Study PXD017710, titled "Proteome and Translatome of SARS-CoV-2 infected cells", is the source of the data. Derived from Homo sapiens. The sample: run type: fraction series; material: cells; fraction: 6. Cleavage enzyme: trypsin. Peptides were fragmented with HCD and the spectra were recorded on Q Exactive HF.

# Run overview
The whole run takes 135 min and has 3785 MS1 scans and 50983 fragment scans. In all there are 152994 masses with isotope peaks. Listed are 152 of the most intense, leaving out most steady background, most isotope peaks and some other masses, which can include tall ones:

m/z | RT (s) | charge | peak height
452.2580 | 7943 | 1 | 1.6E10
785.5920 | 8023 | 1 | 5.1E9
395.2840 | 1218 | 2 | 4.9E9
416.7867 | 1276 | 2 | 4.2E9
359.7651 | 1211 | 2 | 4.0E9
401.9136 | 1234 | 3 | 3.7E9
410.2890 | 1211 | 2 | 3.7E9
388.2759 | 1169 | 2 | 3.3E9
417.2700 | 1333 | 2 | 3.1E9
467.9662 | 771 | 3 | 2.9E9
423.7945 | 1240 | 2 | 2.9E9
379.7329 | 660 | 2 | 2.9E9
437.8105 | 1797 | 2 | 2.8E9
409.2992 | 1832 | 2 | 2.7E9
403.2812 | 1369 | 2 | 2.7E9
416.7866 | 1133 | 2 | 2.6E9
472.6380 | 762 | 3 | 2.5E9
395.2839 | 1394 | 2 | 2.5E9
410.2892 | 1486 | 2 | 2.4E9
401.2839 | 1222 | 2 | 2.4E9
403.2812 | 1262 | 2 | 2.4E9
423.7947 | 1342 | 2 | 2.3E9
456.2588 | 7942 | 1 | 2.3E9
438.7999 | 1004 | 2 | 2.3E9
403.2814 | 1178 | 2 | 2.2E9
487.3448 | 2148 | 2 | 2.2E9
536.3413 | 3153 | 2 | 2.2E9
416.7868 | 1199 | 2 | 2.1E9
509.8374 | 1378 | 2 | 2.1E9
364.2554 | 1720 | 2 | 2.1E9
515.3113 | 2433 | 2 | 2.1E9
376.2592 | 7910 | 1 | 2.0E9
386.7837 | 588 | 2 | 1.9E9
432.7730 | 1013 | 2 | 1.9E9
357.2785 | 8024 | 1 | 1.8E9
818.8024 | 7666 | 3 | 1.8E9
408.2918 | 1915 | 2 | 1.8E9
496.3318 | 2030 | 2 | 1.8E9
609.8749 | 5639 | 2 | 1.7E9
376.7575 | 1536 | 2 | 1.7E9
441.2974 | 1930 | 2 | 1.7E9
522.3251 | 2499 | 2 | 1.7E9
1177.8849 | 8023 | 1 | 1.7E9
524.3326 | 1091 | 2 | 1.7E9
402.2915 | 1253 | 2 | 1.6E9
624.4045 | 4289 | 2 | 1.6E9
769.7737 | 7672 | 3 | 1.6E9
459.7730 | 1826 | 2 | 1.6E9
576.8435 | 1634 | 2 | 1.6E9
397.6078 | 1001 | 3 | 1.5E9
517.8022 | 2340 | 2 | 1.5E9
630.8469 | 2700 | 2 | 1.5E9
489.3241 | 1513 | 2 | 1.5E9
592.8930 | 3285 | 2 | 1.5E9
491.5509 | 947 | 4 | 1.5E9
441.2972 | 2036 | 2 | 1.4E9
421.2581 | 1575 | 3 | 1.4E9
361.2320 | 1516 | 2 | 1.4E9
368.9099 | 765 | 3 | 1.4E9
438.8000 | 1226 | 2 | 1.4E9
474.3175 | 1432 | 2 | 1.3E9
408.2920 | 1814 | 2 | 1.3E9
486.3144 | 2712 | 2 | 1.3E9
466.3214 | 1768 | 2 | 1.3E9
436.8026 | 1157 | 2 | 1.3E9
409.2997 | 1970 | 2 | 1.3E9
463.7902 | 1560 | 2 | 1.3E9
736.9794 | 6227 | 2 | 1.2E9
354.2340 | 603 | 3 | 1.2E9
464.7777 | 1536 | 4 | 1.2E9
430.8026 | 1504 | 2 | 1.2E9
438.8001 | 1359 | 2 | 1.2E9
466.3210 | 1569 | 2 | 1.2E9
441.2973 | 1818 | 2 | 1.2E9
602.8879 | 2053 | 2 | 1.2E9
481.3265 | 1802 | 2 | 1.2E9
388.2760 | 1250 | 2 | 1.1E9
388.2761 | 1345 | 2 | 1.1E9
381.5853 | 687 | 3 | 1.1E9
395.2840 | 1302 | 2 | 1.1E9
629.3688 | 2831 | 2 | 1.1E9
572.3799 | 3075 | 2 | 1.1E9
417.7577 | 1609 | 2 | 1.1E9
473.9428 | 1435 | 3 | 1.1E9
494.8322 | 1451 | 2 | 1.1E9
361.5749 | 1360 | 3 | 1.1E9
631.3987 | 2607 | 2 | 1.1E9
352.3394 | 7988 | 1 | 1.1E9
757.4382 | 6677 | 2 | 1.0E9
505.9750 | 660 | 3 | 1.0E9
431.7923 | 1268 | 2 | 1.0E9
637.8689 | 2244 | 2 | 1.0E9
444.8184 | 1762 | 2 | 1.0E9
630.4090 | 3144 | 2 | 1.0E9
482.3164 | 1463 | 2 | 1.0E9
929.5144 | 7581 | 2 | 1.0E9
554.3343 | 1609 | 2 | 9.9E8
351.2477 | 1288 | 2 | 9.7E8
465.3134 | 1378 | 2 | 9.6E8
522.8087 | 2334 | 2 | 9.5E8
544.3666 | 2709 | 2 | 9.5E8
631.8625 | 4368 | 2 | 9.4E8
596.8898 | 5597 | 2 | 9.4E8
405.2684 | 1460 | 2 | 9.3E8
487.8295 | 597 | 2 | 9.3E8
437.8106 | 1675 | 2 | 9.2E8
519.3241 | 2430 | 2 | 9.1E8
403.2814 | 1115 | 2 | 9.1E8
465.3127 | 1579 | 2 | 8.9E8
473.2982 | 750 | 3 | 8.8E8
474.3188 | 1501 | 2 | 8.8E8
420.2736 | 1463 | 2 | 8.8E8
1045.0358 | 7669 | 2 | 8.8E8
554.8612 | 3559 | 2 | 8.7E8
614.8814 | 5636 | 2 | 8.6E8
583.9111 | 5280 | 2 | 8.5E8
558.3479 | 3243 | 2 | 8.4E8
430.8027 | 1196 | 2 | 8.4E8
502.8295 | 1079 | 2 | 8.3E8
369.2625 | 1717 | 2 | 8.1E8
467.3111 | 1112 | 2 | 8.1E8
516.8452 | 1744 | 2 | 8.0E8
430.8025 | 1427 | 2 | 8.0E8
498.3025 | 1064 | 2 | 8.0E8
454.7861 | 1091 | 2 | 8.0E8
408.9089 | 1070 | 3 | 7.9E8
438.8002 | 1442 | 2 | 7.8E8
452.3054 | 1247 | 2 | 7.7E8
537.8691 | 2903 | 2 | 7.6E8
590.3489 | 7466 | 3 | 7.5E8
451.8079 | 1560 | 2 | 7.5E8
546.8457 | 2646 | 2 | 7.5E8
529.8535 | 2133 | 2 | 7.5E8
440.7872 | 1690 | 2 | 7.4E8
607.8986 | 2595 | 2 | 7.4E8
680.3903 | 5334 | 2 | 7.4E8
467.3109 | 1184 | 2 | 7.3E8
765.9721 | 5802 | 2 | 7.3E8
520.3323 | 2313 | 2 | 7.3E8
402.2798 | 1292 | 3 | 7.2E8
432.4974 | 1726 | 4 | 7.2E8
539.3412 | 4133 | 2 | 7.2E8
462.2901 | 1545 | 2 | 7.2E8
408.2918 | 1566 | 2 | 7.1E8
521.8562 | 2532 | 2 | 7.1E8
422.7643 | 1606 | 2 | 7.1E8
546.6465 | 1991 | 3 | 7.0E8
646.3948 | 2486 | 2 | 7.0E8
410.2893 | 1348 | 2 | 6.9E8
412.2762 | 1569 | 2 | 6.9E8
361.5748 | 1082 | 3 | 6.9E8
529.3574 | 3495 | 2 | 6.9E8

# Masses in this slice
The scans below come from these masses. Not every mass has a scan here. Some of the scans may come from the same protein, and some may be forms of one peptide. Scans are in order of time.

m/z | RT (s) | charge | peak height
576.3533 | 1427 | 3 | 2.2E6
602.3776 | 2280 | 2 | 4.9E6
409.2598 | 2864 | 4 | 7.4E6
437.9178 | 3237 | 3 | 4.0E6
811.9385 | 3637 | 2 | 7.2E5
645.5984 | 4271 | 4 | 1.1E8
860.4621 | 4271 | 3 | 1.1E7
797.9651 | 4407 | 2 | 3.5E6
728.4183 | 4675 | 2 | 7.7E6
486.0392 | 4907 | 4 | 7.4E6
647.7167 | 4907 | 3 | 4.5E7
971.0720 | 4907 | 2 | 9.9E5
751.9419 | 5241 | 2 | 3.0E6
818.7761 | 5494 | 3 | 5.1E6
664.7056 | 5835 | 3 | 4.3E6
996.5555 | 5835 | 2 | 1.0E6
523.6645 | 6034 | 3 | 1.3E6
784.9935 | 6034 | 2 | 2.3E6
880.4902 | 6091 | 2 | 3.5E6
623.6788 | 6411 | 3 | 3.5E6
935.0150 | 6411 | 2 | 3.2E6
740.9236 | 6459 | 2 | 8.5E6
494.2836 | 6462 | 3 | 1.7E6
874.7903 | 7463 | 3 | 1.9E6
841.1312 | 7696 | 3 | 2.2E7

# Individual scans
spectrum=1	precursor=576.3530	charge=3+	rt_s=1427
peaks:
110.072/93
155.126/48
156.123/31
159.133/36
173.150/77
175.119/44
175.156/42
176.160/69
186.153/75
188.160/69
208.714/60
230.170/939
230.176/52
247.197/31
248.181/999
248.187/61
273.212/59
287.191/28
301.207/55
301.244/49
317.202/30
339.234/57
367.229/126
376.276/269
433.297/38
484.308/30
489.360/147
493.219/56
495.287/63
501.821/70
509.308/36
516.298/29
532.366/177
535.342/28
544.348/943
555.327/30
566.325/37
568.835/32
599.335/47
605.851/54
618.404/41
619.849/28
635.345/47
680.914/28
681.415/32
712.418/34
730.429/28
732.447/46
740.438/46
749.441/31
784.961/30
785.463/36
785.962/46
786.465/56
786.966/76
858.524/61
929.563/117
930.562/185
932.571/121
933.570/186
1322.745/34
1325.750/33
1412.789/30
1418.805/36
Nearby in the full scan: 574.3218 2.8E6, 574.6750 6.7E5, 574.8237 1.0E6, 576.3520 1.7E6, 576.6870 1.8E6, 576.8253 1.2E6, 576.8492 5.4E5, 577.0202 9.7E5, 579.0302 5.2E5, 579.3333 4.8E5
Call: [+229.1629]-HQEK[+229.1629]EQIK[+229.1629] (confidence 0.50)
Peak annotations:
mz,ion
110.072,imm. H
230.170,tag ion
339.234,a(1)+
367.229,b(1)+
376.276,y(1)+
489.360,y(2)+
495.287,b(2)+
619.849,b(6)++
680.914,y(7)++
681.415,y(7)++ iso1

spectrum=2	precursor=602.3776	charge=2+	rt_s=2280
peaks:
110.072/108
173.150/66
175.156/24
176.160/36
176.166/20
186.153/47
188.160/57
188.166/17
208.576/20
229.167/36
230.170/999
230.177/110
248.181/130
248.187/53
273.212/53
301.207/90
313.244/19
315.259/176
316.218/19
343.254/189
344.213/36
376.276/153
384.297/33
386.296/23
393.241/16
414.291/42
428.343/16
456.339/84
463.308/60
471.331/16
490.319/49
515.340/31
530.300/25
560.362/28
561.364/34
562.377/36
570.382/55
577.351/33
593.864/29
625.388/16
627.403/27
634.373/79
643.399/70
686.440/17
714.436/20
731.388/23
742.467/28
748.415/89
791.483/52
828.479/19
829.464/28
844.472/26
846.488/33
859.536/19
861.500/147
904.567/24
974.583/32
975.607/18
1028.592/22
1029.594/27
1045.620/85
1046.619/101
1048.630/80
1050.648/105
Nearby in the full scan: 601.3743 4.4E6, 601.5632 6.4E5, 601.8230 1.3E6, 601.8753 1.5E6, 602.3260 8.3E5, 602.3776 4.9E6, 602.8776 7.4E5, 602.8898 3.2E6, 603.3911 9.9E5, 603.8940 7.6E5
Call: [+229.1629]-ILNGSNK[+229.1629] (confidence 0.99)
Source protein: Protein sel-1 homolog 1 (SEL1L, Q9UBV2)
Peak annotations:
mz,ion
230.170,tag ion
315.259,a(1)+
343.254,b(1)+
376.276,y(1)+
428.343,a(2)+
456.339,b(2)+
490.319,y(2)+
570.382,b(3)+
577.351,y(3)+
593.864,precursor-NH3++
627.403,b(4)+
634.373,y(4)+
686.440,a(5)+
714.436,b(5)+
731.388,y(5)-NH3+
748.415,y(5)+
828.479,b(6)+
844.472,y(6)-NH3+
861.500,y(6)+

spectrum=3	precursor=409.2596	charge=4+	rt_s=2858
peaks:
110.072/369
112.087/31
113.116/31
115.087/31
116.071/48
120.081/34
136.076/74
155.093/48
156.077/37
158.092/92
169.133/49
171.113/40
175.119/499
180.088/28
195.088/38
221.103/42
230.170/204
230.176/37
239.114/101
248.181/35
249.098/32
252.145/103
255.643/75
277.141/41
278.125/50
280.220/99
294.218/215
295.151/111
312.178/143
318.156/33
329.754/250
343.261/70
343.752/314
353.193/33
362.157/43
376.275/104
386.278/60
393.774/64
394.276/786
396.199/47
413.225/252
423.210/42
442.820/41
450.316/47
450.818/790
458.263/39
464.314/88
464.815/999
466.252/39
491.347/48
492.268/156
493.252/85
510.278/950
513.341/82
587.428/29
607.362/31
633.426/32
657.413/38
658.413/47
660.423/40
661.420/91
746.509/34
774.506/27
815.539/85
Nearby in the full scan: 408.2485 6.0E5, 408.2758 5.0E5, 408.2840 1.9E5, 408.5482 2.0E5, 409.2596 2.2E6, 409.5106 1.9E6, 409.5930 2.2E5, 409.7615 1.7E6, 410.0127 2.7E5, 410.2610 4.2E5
Call: [+229.1629]-K[+229.1629]VELPVPTHR (confidence 0.99)
Source protein: Large ribosomal subunit protein uL4m (MRPL4, Q9BYD3)
Peak annotations:
mz,ion
110.072,imm. H
112.087,imm. R-NH3
158.092,y(1)-NH3+
175.119,y(1)+
221.103,int. TH-H2O
230.170,tag ion
239.114,int. TH
255.643,y(4)++
294.218,b(1)++
295.151,y(2)-NH3+
312.178,y(2)+
343.752,b(2)++
396.199,y(3)-NH3+
413.225,y(3)+
464.815,b(4)++
466.252,y(8)-NH3++
492.268,y(4)-H2O+
493.252,y(4)-NH3+
510.278,y(4)+
513.341,b(5)++
587.428,b(1)+
815.539,b(3)+

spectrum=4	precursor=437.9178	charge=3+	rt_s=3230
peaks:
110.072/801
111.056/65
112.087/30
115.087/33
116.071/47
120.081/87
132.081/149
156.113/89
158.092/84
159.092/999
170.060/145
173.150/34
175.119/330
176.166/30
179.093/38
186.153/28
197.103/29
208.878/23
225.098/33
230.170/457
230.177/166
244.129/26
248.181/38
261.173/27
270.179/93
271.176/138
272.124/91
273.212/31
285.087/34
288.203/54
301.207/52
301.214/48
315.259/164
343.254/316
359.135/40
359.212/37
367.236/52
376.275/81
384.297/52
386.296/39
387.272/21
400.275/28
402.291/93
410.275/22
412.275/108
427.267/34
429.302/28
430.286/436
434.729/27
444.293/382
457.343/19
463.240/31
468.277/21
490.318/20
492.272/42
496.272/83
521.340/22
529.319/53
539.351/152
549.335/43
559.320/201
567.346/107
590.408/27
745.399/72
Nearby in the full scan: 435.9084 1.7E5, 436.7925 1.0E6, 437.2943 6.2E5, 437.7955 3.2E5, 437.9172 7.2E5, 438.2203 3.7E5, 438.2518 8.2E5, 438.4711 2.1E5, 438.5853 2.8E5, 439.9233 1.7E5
Call: [+229.1629]-ISHWDGVIR (confidence 0.99)
Source protein: Tubulin-specific chaperone D (TBCD, Q9BTW9)
Peak annotations:
mz,ion
110.072,imm. H
112.087,imm. R-NH3
158.092,y(1)-NH3+
159.092,imm. W
175.119,y(1)+
197.103,int. SH-CO
225.098,int. SH
230.170,tag ion
270.179,int. GVI
271.176,y(2)-NH3+
272.124,int. DGV
288.203,y(2)+
315.259,a(1)+
343.254,b(1)+
359.135,int. WDG
387.272,y(3)+
402.291,a(2)+
412.275,b(2)-H2O+
427.267,y(4)-NH3+
430.286,b(2)+
434.729,b(5)++
444.293,y(4)+
463.240,b(6)++
539.351,a(3)+
549.335,b(3)-H2O+
559.320,y(5)+
567.346,b(3)+
745.399,y(6)+

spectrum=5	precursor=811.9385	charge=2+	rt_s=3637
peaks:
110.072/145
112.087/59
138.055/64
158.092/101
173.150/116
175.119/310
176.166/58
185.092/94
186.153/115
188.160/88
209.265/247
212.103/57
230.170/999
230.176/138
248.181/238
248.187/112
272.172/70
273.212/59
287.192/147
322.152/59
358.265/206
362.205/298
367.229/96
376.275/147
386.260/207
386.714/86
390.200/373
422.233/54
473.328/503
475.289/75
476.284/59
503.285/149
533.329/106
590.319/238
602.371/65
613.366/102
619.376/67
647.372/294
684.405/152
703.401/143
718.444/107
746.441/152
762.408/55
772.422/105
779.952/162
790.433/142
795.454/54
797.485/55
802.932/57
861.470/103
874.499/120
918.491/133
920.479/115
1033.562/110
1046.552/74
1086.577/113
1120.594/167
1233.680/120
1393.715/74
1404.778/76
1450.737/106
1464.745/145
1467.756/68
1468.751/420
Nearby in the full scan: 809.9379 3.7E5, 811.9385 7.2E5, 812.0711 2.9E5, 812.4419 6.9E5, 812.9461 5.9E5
Call: [+229.1629]-C[+57.0215]LSLSAGQTTLSR (confidence 0.99)
Source protein: Mini-chromosome maintenance complex-binding protein (MCMBP, Q9BTE3)
Peak annotations:
mz,ion
112.087,imm. R-NH3
158.092,y(1)-NH3+
175.119,y(1)+
230.170,tag ion
362.205,a(1)+
390.200,b(1)+
475.289,a(2)+
476.284,y(4)+
503.285,b(2)+
590.319,b(3)+
703.401,b(4)+
762.408,y(7)+
772.422,b(5)-H2O+
790.433,b(5)+
802.932,precursor-H2O++
861.470,b(6)+
918.491,b(7)+
920.479,y(9)+
1033.562,y(10)+
1046.552,b(8)+
1120.594,y(11)+
1233.680,y(12)+

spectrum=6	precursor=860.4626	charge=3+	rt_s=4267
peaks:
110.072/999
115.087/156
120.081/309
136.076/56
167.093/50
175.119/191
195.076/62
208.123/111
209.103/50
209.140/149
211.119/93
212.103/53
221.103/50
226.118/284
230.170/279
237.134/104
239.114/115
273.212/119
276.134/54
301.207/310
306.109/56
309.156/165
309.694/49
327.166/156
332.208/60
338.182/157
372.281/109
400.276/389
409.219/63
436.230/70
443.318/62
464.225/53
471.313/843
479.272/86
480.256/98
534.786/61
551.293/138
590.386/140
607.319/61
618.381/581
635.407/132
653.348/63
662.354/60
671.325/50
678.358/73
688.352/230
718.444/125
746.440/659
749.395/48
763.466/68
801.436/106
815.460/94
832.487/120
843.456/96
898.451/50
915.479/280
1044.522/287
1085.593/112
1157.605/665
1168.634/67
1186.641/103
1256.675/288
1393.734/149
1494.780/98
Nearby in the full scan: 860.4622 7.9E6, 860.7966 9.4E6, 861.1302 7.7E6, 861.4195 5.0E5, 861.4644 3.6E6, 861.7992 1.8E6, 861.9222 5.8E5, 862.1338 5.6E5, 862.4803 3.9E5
Call: [+229.1629]-AVAFQNPQTHVIENLHAAAYR (confidence 0.99)
Source protein: Cytochrome b-c1 complex subunit 2, mitochondrial (UQCRC2, P22695)
Peak annotations:
mz,ion
110.072,imm. H
120.081,imm. F
136.076,imm. Y
175.119,y(1)+
209.103,int. HA
209.140,int. HV-CO
211.119,int. TH-CO
212.103,int. NP
221.103,int. TH-H2O
226.118,int. PQ
230.170,tag ion
237.134,int. HV
239.114,int. TH
273.212,a(1)+
276.134,int. FQ
301.207,b(1)+
309.156,int. PQT-H2O
327.166,int. PQT
338.182,y(2)+
372.281,a(2)+
400.276,b(2)+
409.219,y(3)+
436.230,int. NLHA
443.318,a(3)+
464.225,int. PQTH
471.313,b(3)+
480.256,y(4)+
551.293,y(5)+
590.386,a(4)+
618.381,b(4)+
653.348,b(10)-H2O++
662.354,b(10)++
671.325,y(6)-NH3+
688.352,y(6)+
718.444,a(5)+
746.440,b(5)+
801.436,y(7)+
843.456,b(6)-NH3+
898.451,y(8)-NH3+
915.479,y(8)+
1044.522,y(9)+
1085.593,b(8)+
1157.605,y(10)+
1168.634,b(9)-H2O+
1186.641,b(9)+
1256.675,y(11)+
1393.734,y(12)+
1494.780,y(13)+

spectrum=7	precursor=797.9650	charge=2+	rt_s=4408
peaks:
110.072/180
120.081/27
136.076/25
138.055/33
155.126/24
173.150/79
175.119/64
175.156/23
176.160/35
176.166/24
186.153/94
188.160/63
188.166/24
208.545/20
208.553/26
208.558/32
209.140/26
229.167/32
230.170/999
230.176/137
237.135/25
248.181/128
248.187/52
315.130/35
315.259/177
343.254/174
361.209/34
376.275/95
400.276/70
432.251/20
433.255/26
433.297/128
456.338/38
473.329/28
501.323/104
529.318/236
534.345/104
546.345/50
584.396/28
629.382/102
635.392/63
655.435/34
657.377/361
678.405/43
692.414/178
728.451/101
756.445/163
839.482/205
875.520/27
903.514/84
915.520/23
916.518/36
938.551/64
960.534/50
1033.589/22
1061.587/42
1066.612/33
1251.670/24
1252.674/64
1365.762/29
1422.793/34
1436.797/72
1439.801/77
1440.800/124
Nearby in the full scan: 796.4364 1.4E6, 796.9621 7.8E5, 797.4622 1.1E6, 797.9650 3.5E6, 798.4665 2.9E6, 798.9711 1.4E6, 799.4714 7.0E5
Call: [+229.1629]-LGEQVFGTTGK[+229.1629] (confidence 0.99)
Source protein: Sodium-coupled neutral amino acid symporter 1 (SLC38A1, Q9H2H9)
Peak annotations:
mz,ion
120.081,imm. F
230.170,tag ion
315.130,int. GEQ
315.259,a(1)+
343.254,b(1)+
376.275,y(1)+
400.276,b(2)+
433.297,y(2)+
501.323,a(3)+
529.318,b(3)+
534.345,y(3)+
629.382,a(4)+
635.392,y(4)+
657.377,b(4)+
692.414,y(5)+
728.451,a(5)+
756.445,b(5)+
839.482,y(6)+
875.520,a(6)+
903.514,b(6)+
938.551,y(7)+
960.534,b(7)+
1033.589,a(8)+
1061.587,b(8)+
1066.612,y(8)+
1252.674,y(10)+

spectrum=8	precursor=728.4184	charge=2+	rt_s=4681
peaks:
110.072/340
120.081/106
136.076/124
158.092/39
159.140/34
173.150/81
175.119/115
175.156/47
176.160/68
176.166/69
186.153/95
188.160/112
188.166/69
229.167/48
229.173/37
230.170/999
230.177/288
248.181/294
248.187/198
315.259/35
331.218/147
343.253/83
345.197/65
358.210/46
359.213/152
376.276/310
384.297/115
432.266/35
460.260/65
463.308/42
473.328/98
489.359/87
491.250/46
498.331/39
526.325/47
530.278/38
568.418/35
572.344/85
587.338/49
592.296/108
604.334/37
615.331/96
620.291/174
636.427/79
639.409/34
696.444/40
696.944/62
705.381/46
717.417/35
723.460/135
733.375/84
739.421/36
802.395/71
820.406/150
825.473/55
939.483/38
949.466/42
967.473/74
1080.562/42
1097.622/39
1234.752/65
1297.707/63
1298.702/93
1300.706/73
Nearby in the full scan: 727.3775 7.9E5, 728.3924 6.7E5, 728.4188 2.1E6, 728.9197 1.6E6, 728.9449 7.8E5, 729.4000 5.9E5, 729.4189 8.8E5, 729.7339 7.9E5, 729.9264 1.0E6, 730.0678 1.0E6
Call: [+229.1629]-ETC[+57.0215]ISFIK[+229.1629] (confidence 0.99)
Source protein: Tetraspanin-8 (TSPAN8, P19075)
Peak annotations:
mz,ion
120.081,imm. F
230.170,tag ion
331.218,a(1)+
359.213,b(1)+
376.276,y(1)+
432.266,a(2)+
460.260,b(2)+
489.359,y(2)+
592.296,a(3)+
620.291,b(3)+
636.427,y(3)+
705.381,a(4)+
723.460,y(4)+
733.375,b(4)+
802.395,b(5)-H2O+
820.406,b(5)+
939.483,a(6)+
949.466,b(6)-H2O+
967.473,b(6)+
1080.562,b(7)+
1097.622,y(7)+

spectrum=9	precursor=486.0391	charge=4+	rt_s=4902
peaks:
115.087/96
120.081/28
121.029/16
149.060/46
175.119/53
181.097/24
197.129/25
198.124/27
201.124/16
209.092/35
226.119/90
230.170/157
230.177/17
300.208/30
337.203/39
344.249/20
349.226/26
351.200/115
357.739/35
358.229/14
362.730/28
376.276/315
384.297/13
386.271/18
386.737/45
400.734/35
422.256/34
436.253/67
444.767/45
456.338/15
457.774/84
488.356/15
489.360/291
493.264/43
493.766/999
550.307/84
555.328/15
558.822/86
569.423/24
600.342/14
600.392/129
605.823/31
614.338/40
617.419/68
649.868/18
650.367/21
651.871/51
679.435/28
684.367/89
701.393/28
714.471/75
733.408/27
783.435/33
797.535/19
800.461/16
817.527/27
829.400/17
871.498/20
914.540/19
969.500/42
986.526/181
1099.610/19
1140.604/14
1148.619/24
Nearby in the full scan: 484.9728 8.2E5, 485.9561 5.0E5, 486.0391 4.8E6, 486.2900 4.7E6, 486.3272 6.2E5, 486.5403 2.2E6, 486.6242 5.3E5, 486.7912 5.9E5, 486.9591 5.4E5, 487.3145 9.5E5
Call: [+229.1629]-RWEVADLQPQLK[+229.1629] (confidence 0.99)
Source protein: Cytochrome b-c1 complex subunit 2, mitochondrial (UQCRC2, P22695)
Peak annotations:
mz,ion
198.124,int. QP-CO
226.119,int. QP
230.170,tag ion
349.226,y(4)-NH3++
351.200,b(3)++
357.739,y(4)++
376.276,y(1)+
386.271,b(1)+
400.734,b(4)++
436.253,b(5)++
489.360,y(2)+
493.766,b(6)++
550.307,b(7)++
555.328,b(2)-NH3+
600.392,y(3)-NH3+
605.823,b(8)-NH3++
614.338,b(8)++
617.419,y(3)+
684.367,b(3)-NH3+
701.393,b(3)+
714.471,y(4)+
783.435,b(11)++
800.461,b(4)+
871.498,b(5)+
969.500,b(6)-NH3+
986.526,b(6)+
1099.610,b(7)+

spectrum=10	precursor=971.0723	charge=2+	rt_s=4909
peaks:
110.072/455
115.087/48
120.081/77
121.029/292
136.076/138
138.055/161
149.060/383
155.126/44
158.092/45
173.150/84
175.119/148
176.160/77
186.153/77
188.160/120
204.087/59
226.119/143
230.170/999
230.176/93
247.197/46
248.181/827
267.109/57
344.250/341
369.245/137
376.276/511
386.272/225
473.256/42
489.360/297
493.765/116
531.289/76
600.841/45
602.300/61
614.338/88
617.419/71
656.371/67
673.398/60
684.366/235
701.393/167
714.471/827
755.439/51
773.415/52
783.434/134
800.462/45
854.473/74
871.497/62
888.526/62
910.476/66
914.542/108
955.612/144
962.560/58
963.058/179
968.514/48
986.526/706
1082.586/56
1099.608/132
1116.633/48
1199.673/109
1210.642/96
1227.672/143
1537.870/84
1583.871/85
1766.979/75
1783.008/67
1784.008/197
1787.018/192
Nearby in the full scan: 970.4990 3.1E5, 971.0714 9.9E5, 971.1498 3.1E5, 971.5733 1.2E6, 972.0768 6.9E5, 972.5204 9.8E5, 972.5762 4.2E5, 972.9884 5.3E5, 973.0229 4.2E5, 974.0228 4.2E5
Same neutral mass as scan 9, at another charge and at about the same time. The peaks in common include that scan's b(6)++, b(7)+, b(8)++, b(11)++, y(1)+, y(2)+, y(3)+ and y(4)+.
Call: [+229.1629]-RWEVADLQPQLK[+229.1629] (confidence 0.99)
Source protein: Cytochrome b-c1 complex subunit 2, mitochondrial (UQCRC2, P22695)
Peak annotations:
mz,ion
226.119,int. QP
230.170,tag ion
376.276,y(1)+
386.272,b(1)+
489.360,y(2)+
493.765,b(6)++
614.338,b(8)++
617.419,y(3)+
673.398,a(3)+
684.366,b(3)-NH3+
701.393,b(3)+
714.471,y(4)+
783.434,b(11)++
800.462,b(4)+
854.473,b(5)-NH3+
871.497,b(5)+
955.612,y(6)+
962.560,precursor-NH3++
968.514,b(6)-H2O+
986.526,b(6)+
1082.586,b(7)-NH3+
1099.608,b(7)+
1199.673,a(8)+
1210.642,b(8)-NH3+
1227.672,b(8)+
1537.870,y(11)-H2O+

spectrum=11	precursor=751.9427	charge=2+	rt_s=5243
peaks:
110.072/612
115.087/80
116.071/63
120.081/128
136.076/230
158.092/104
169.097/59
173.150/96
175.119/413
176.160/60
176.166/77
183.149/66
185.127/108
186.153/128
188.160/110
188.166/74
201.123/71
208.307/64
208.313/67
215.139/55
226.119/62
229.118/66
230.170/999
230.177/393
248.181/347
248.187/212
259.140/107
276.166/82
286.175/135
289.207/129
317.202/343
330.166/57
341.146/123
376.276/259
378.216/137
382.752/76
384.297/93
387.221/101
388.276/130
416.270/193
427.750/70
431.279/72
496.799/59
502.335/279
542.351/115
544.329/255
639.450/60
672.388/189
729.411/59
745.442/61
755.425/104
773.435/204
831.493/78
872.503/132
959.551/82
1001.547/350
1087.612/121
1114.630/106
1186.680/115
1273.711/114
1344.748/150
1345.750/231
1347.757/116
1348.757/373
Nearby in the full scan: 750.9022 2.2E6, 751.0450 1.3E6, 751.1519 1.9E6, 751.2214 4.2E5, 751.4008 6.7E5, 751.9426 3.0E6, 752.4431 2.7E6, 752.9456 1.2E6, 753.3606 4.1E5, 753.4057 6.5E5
Call: [+229.1629]-SVQQTVELLTR (confidence 0.99)
Source protein: Mediator of RNA polymerase II transcription subunit 20 (MED20, Q9H944)
Peak annotations:
mz,ion
158.092,y(1)-NH3+
175.119,y(1)+
230.170,tag ion
259.140,y(2)-NH3+
276.166,y(2)+
289.207,a(1)+
317.202,b(1)+
330.166,int. TVE
388.276,a(2)+
416.270,b(2)+
502.335,y(4)+
544.329,b(3)+
672.388,b(4)+
745.442,a(5)+
755.425,b(5)-H2O+
773.435,b(5)+
831.493,y(7)+
872.503,b(6)+
959.551,y(8)+
1001.547,b(7)+
1087.612,y(9)+
1114.630,b(8)+
1186.680,y(10)+

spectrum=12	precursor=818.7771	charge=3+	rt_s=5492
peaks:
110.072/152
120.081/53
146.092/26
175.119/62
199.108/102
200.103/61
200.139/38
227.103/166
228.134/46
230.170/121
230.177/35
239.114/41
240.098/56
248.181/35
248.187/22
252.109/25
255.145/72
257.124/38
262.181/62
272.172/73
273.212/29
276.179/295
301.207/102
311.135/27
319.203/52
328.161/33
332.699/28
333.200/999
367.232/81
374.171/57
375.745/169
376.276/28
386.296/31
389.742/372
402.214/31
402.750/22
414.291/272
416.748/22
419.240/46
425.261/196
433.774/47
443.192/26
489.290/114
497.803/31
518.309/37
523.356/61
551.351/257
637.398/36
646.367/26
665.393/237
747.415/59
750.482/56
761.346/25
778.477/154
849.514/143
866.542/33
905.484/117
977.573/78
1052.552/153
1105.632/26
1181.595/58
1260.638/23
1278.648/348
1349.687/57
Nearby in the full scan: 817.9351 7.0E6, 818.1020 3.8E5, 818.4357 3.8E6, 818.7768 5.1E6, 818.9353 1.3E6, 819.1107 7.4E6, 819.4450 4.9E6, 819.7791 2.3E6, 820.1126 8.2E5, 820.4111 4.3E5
Call: [+229.1629]-ALHNLAQQAPEFSATQVFPR (confidence 0.99)
Source protein: Tubulin-specific chaperone D (TBCD, Q9BTW9)
Peak annotations:
mz,ion
110.072,imm. H
120.081,imm. F
175.119,y(1)+
199.108,int. PE-CO
200.103,int. AQ
200.139,int. NL-CO
227.103,int. PE
228.134,int. NL
230.170,tag ion
252.109,int. HN
255.145,y(2)-NH3+
257.124,int. QQ
272.172,y(2)+
273.212,a(1)+
276.179,b(3)++
301.207,b(1)+
328.161,int. AQQ
333.200,b(4)++
374.171,int. PEF
386.296,a(2)+
389.742,b(5)++
402.214,y(3)-NH3+
414.291,b(2)+
416.748,b(6)-NH3++
419.240,y(3)+
425.261,b(6)++
489.290,b(7)++
518.309,y(4)+
523.356,a(3)+
551.351,b(3)+
637.398,a(4)+
646.367,y(5)+
665.393,b(4)+
747.415,y(6)+
750.482,a(5)+
778.477,b(5)+
849.514,b(6)+
905.484,y(8)+
977.573,b(7)+
1052.552,y(9)+
1105.632,b(8)+
1181.595,y(10)+
1260.638,y(11)-H2O+
1278.648,y(11)+
1349.687,y(12)+

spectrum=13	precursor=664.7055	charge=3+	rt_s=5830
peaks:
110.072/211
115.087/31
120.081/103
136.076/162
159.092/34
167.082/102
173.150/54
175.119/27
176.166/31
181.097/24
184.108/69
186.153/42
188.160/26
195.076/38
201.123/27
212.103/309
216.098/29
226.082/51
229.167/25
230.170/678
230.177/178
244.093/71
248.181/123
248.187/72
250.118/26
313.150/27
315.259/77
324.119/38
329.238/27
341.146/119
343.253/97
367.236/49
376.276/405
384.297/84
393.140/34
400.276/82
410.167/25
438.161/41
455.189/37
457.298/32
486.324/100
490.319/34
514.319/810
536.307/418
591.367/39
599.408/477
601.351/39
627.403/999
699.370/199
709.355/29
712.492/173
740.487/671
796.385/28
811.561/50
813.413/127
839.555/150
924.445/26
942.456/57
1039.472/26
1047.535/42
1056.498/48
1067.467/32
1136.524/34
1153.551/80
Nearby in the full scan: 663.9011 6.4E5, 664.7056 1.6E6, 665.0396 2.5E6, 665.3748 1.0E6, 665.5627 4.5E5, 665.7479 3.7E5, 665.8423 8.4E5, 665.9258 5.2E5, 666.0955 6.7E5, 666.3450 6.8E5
Call: [+229.1629]-IGNLLVPNENYC[+57.0215]K[+229.1629] (confidence 0.99)
Source protein: Deoxyhypusine synthase (DHPS, P49366)
Peak annotations:
mz,ion
136.076,imm. Y
184.108,int. PN-CO
212.103,int. PN
216.098,int. NE-CO
226.082,int. NE-H2O
230.170,tag ion
244.093,int. NE
315.259,a(1)+
341.146,int. PNE
343.253,b(1)+
376.276,y(1)+
400.276,b(2)+
455.189,int. PNEN
486.324,a(3)+
514.319,b(3)+
536.307,y(2)+
599.408,a(4)+
627.403,b(4)+
699.370,y(3)+
712.492,a(5)+
740.487,b(5)+
796.385,y(4)-NH3+
811.561,a(6)+
813.413,y(4)+
839.555,b(6)+
924.445,y(5)-H2O+
942.456,y(5)+
1039.472,y(6)-NH3+
1056.498,y(6)+
1136.524,y(7)-NH3+
1153.551,y(7)+

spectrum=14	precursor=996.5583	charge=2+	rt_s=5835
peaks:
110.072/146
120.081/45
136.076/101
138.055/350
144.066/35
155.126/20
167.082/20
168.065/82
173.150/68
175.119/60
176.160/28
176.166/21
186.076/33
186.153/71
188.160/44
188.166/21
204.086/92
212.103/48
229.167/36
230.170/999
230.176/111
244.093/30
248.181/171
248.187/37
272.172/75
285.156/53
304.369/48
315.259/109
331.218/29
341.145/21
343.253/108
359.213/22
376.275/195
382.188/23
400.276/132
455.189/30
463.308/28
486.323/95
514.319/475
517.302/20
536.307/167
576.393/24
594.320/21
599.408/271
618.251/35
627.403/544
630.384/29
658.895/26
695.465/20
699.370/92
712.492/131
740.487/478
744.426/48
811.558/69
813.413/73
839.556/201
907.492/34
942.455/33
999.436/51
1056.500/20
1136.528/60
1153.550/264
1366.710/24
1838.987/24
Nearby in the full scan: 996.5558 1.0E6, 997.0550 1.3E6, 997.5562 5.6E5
Same neutral mass as scan 13, in a different charge state and at about the same time. Shared peaks include scan 13's b(6)+, y(1)+, y(2)+, y(3)+, y(4)+, y(5)+, y(6)+ and y(7)+.
Call: [+229.1629]-IGNLLVPNENYC[+57.0215]K[+229.1629] (confidence 0.99)
Source protein: Deoxyhypusine synthase (DHPS, P49366)
Peak annotations:
mz,ion
136.076,imm. Y
212.103,int. PN
230.170,tag ion
244.093,int. NE
285.156,int. GNL
315.259,a(1)+
341.145,int. PNE
343.253,b(1)+
376.275,y(1)+
400.276,b(2)+
455.189,int. PNEN
486.323,a(3)+
514.319,b(3)+
536.307,y(2)+
599.408,a(4)+
618.251,int. PNENY
627.403,b(4)+
699.370,y(3)+
712.492,a(5)+
740.487,b(5)+
811.558,a(6)+
813.413,y(4)+
839.556,b(6)+
942.455,y(5)+
1056.500,y(6)+
1136.528,y(7)-NH3+
1153.550,y(7)+

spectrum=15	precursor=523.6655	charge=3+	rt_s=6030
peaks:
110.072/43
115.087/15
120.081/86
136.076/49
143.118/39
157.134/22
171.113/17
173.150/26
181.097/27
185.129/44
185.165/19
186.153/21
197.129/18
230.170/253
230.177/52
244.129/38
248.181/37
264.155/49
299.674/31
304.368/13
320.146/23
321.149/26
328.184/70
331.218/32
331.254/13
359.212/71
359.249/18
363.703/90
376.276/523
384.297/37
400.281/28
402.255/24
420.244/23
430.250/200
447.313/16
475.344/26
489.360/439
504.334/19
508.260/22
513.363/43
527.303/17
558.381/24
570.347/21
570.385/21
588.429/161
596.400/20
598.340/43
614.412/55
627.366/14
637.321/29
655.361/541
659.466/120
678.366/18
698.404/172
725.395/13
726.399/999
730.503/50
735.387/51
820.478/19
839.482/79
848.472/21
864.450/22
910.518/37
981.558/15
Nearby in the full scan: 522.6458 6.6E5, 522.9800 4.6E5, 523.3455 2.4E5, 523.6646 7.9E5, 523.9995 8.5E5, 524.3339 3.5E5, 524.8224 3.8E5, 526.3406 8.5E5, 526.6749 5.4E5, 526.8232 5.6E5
Call: [+229.1629]-EAPAGALAAVLK[+229.1629] (confidence 0.99)
Source protein: Deoxyhypusine synthase (DHPS, P49366)
Peak annotations:
mz,ion
143.118,int. AV-CO
157.134,int. AL-CO
171.113,int. AV
185.129,int. AL
230.170,tag ion
331.218,a(1)+
359.212,b(1)+
359.249,y(1)-NH3+
376.276,y(1)+
402.255,a(2)+
430.250,b(2)+
489.360,y(2)+
527.303,b(3)+
570.347,a(4)+
588.429,y(3)+
598.340,b(4)+
627.366,a(5)+
655.361,b(5)+
659.466,y(4)+
698.404,a(6)+
726.399,b(6)+
730.503,y(5)+
839.482,b(7)+
910.518,b(8)+
981.558,b(9)+

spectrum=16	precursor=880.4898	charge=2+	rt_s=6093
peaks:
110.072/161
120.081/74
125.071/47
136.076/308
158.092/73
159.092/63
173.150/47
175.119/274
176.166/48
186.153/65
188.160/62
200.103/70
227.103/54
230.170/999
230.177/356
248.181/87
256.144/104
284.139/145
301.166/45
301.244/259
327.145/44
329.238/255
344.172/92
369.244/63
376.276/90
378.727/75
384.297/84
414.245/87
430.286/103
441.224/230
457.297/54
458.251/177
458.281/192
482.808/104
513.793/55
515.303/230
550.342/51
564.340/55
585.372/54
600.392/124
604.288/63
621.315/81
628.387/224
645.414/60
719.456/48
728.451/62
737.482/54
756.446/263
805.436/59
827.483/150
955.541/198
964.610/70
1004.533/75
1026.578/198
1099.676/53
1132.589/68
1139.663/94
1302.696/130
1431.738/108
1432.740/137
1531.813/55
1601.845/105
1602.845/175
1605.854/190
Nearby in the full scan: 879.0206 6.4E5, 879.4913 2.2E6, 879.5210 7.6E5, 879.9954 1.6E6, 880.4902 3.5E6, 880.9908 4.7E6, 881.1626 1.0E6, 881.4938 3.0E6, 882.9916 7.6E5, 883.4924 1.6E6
Call: [+229.1629]-VEGLQAQALYPWR (confidence 0.99)
Source protein: Intersectin-1 (ITSN1, Q15811)
Peak annotations:
mz,ion
136.076,imm. Y
158.092,y(1)-NH3+
159.092,imm. W
175.119,y(1)+
200.103,int. QA
230.170,tag ion
256.144,int. PW-CO
284.139,int. PW
301.244,a(1)+
329.238,b(1)+
344.172,y(2)-NH3+
430.286,a(2)+
441.224,y(3)-NH3+
458.251,y(3)+
458.281,b(2)+
515.303,b(3)+
600.392,a(4)+
604.288,y(4)-NH3+
621.315,y(4)+
628.387,b(4)+
728.451,a(5)+
756.446,b(5)+
805.436,y(6)+
827.483,b(6)+
955.541,b(7)+
1004.533,y(8)+
1026.578,b(8)+
1132.589,y(9)+
1139.663,b(9)+
1302.696,y(11)+
1431.738,y(12)+
1432.740,y(12)+ iso1

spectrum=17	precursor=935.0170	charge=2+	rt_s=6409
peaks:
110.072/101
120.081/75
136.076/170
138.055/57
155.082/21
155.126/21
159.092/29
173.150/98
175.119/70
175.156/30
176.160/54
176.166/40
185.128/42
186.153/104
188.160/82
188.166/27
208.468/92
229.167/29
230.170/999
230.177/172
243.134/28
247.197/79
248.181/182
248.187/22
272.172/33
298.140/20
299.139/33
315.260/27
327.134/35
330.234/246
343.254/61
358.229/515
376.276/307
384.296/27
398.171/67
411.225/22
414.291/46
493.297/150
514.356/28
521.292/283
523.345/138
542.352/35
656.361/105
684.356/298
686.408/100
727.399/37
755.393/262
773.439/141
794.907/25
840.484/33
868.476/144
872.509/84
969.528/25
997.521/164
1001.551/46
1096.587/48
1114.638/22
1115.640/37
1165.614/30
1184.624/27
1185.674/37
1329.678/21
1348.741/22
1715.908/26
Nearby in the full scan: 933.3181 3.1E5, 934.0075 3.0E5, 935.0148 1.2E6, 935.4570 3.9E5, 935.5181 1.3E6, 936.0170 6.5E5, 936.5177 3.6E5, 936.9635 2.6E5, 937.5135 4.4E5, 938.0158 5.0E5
Call: [+229.1629]-QYYALEVSYFK[+229.1629] (confidence 0.99)
Source protein: COP9 signalosome complex subunit 5 (COPS5, Q92905)
Peak annotations:
mz,ion
120.081,imm. F
136.076,imm. Y
185.128,int. AL
230.170,tag ion
243.134,int. LE
299.139,int. YY-CO
327.134,int. YY
330.234,a(1)+
358.229,b(1)+
376.276,y(1)+
398.171,int. YYA
493.297,a(2)+
521.292,b(2)+
523.345,y(2)+
656.361,a(3)+
684.356,b(3)+
686.408,y(3)+
727.399,a(4)+
755.393,b(4)+
773.439,y(4)+
840.484,a(5)+
868.476,b(5)+
872.509,y(5)+
969.528,a(6)+
997.521,b(6)+
1001.551,y(6)+
1096.587,b(7)+
1114.638,y(7)+
1165.614,b(8)-H2O+
1185.674,y(8)+
1348.741,y(9)+

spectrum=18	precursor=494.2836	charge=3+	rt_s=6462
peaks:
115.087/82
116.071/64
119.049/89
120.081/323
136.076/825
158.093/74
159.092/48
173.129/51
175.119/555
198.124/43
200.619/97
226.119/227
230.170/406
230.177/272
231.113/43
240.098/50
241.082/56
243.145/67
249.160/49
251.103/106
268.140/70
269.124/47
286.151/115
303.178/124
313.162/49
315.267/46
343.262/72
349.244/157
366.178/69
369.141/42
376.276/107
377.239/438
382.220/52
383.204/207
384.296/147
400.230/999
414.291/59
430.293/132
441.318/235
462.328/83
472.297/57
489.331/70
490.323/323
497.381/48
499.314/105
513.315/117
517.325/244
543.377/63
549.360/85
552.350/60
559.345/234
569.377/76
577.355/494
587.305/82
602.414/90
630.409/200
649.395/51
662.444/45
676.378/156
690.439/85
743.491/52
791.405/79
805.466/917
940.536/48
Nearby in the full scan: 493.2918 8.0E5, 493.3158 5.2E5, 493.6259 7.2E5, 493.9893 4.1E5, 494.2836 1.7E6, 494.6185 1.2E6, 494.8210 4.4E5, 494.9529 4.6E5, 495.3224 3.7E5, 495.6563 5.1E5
Call: [+229.1629]-FLSLDYIPQR (confidence 0.99)
Source protein: Caspase-8 (CASP8, Q14790)
Peak annotations:
mz,ion
120.081,imm. F
136.076,imm. Y
158.093,y(1)-NH3+
175.119,y(1)+
198.124,int. PQ-CO
200.619,y(3)++
226.119,int. PQ
230.170,tag ion
286.151,y(2)-NH3+
303.178,y(2)+
349.244,a(1)+
377.239,b(1)+
382.220,y(3)-H2O+
383.204,y(3)-NH3+
400.230,y(3)+
462.328,a(2)+
490.323,b(2)+
513.315,y(4)+
549.360,a(3)+
559.345,b(3)-H2O+
577.355,b(3)+
662.444,a(4)+
676.378,y(5)+
690.439,b(4)+
791.405,y(6)+
805.466,b(5)+

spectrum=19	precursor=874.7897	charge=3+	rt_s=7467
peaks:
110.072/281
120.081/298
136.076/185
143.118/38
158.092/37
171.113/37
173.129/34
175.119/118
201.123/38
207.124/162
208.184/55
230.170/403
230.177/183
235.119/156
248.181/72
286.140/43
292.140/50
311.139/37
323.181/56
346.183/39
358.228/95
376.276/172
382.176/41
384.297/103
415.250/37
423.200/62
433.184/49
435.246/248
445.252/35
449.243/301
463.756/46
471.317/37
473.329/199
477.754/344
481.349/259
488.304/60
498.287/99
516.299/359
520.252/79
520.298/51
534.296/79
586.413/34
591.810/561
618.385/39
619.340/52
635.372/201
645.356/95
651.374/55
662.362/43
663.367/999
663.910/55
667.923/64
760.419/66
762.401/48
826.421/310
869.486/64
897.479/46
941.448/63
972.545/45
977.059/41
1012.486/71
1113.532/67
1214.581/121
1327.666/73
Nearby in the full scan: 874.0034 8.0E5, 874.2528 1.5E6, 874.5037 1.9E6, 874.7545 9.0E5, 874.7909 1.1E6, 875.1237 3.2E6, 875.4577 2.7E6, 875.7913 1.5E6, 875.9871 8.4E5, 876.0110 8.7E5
Call: [+229.1629]-QGTFPHGIDILTTADYFAVGNR (confidence 0.85) / [+229.1629]-QGTFPHGIDILTTADFYAVGNR (confidence 0.10) / [+229.1629]-QGTFPHGIDILTTADYAFVGNR (confidence 0.05)
These differ by one swap of neighbours.
Source protein: Tubulin-specific chaperone D (TBCD, Q9BTW9)
Peak annotations, taking the likeliest candidate:
mz,ion
110.072,imm. H
120.081,imm. F
136.076,imm. Y
143.118,int. GI-CO
158.092,y(1)-NH3+
171.113,int. GI
175.119,y(1)+
207.124,int. PH-CO
230.170,tag ion
235.119,int. PH
286.140,int. GID
292.140,int. PHG
311.139,int. YF
346.183,y(3)+
358.228,b(1)+
382.176,int. YFA
415.250,b(2)+
423.200,int. HGID
445.252,y(4)+
449.243,b(6)++
477.754,b(7)++
488.304,a(3)+
498.287,b(3)-H2O+
516.299,b(3)+
520.252,int. PHGID
534.296,b(8)++
591.810,b(9)++
635.372,a(4)+
645.356,b(4)-H2O+
663.367,b(4)+
760.419,b(5)+
826.421,y(7)+
869.486,a(6)+
897.479,b(6)+
941.448,y(8)+
1012.486,y(9)+
1113.532,y(10)+
1214.581,y(11)+
1327.666,y(12)+

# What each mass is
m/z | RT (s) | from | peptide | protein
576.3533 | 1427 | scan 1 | [+229.1629]-HQEK[+229.1629]EQIK[+229.1629] (only a guess) | -
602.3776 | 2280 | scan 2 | [+229.1629]-ILNGSNK[+229.1629] | SEL1L
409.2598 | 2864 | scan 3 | [+229.1629]-K[+229.1629]VELPVPTHR | MRPL4
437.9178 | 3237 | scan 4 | [+229.1629]-ISHWDGVIR | TBCD
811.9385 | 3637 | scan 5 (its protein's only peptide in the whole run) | [+229.1629]-C[+57.0215]LSLSAGQTTLSR | MCMBP (rests on one peptide)
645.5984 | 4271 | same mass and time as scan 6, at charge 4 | [+229.1629]-AVAFQNPQTHVIENLHAAAYR | UQCRC2
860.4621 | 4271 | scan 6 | [+229.1629]-AVAFQNPQTHVIENLHAAAYR | UQCRC2
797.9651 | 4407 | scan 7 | [+229.1629]-LGEQVFGTTGK[+229.1629] | SLC38A1
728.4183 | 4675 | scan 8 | [+229.1629]-ETC[+57.0215]ISFIK[+229.1629] | TSPAN8
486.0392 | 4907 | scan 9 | [+229.1629]-RWEVADLQPQLK[+229.1629] | UQCRC2
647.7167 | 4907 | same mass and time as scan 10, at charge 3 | [+229.1629]-RWEVADLQPQLK[+229.1629] | UQCRC2
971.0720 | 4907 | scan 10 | [+229.1629]-RWEVADLQPQLK[+229.1629] | UQCRC2
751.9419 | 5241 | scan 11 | [+229.1629]-SVQQTVELLTR | MED20
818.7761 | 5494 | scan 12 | [+229.1629]-ALHNLAQQAPEFSATQVFPR | TBCD
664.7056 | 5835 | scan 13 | [+229.1629]-IGNLLVPNENYC[+57.0215]K[+229.1629] | DHPS
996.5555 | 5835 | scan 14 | [+229.1629]-IGNLLVPNENYC[+57.0215]K[+229.1629] | DHPS
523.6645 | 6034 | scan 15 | [+229.1629]-EAPAGALAAVLK[+229.1629] | DHPS
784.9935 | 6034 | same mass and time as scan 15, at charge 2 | [+229.1629]-EAPAGALAAVLK[+229.1629] | DHPS
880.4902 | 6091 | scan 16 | [+229.1629]-VEGLQAQALYPWR | ITSN1
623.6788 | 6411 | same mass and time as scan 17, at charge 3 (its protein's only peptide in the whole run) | [+229.1629]-QYYALEVSYFK[+229.1629] | COPS5 (rests on one peptide)
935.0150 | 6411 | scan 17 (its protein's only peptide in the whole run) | [+229.1629]-QYYALEVSYFK[+229.1629] | COPS5 (rests on one peptide)
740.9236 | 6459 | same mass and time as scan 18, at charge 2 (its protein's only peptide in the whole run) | [+229.1629]-FLSLDYIPQR | CASP8 (rests on one peptide)
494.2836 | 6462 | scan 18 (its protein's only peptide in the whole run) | [+229.1629]-FLSLDYIPQR | CASP8 (rests on one peptide)
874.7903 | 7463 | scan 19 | [+229.1629]-QGTFPHGIDILTTADYFAVGNR | TBCD
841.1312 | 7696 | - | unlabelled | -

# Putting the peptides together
- Scans 4, 12 and 19: 3 peptides of Tubulin-specific chaperone D (TBCD, Q9BTW9). These scans cover residues 521-542, 572-580 and 586-605 of its 1192 residues.
- Scans 6, 9 and 10: 2 peptides of Cytochrome b-c1 complex subunit 2, mitochondrial (UQCRC2, P22695). These scans cover residues 148-159 and 163-183 of its 453 residues.
- Scans 13, 14 and 15: 2 peptides of Deoxyhypusine synthase (DHPS, P49366). These scans cover residues 8-19 and 166-178 of its 369 residues.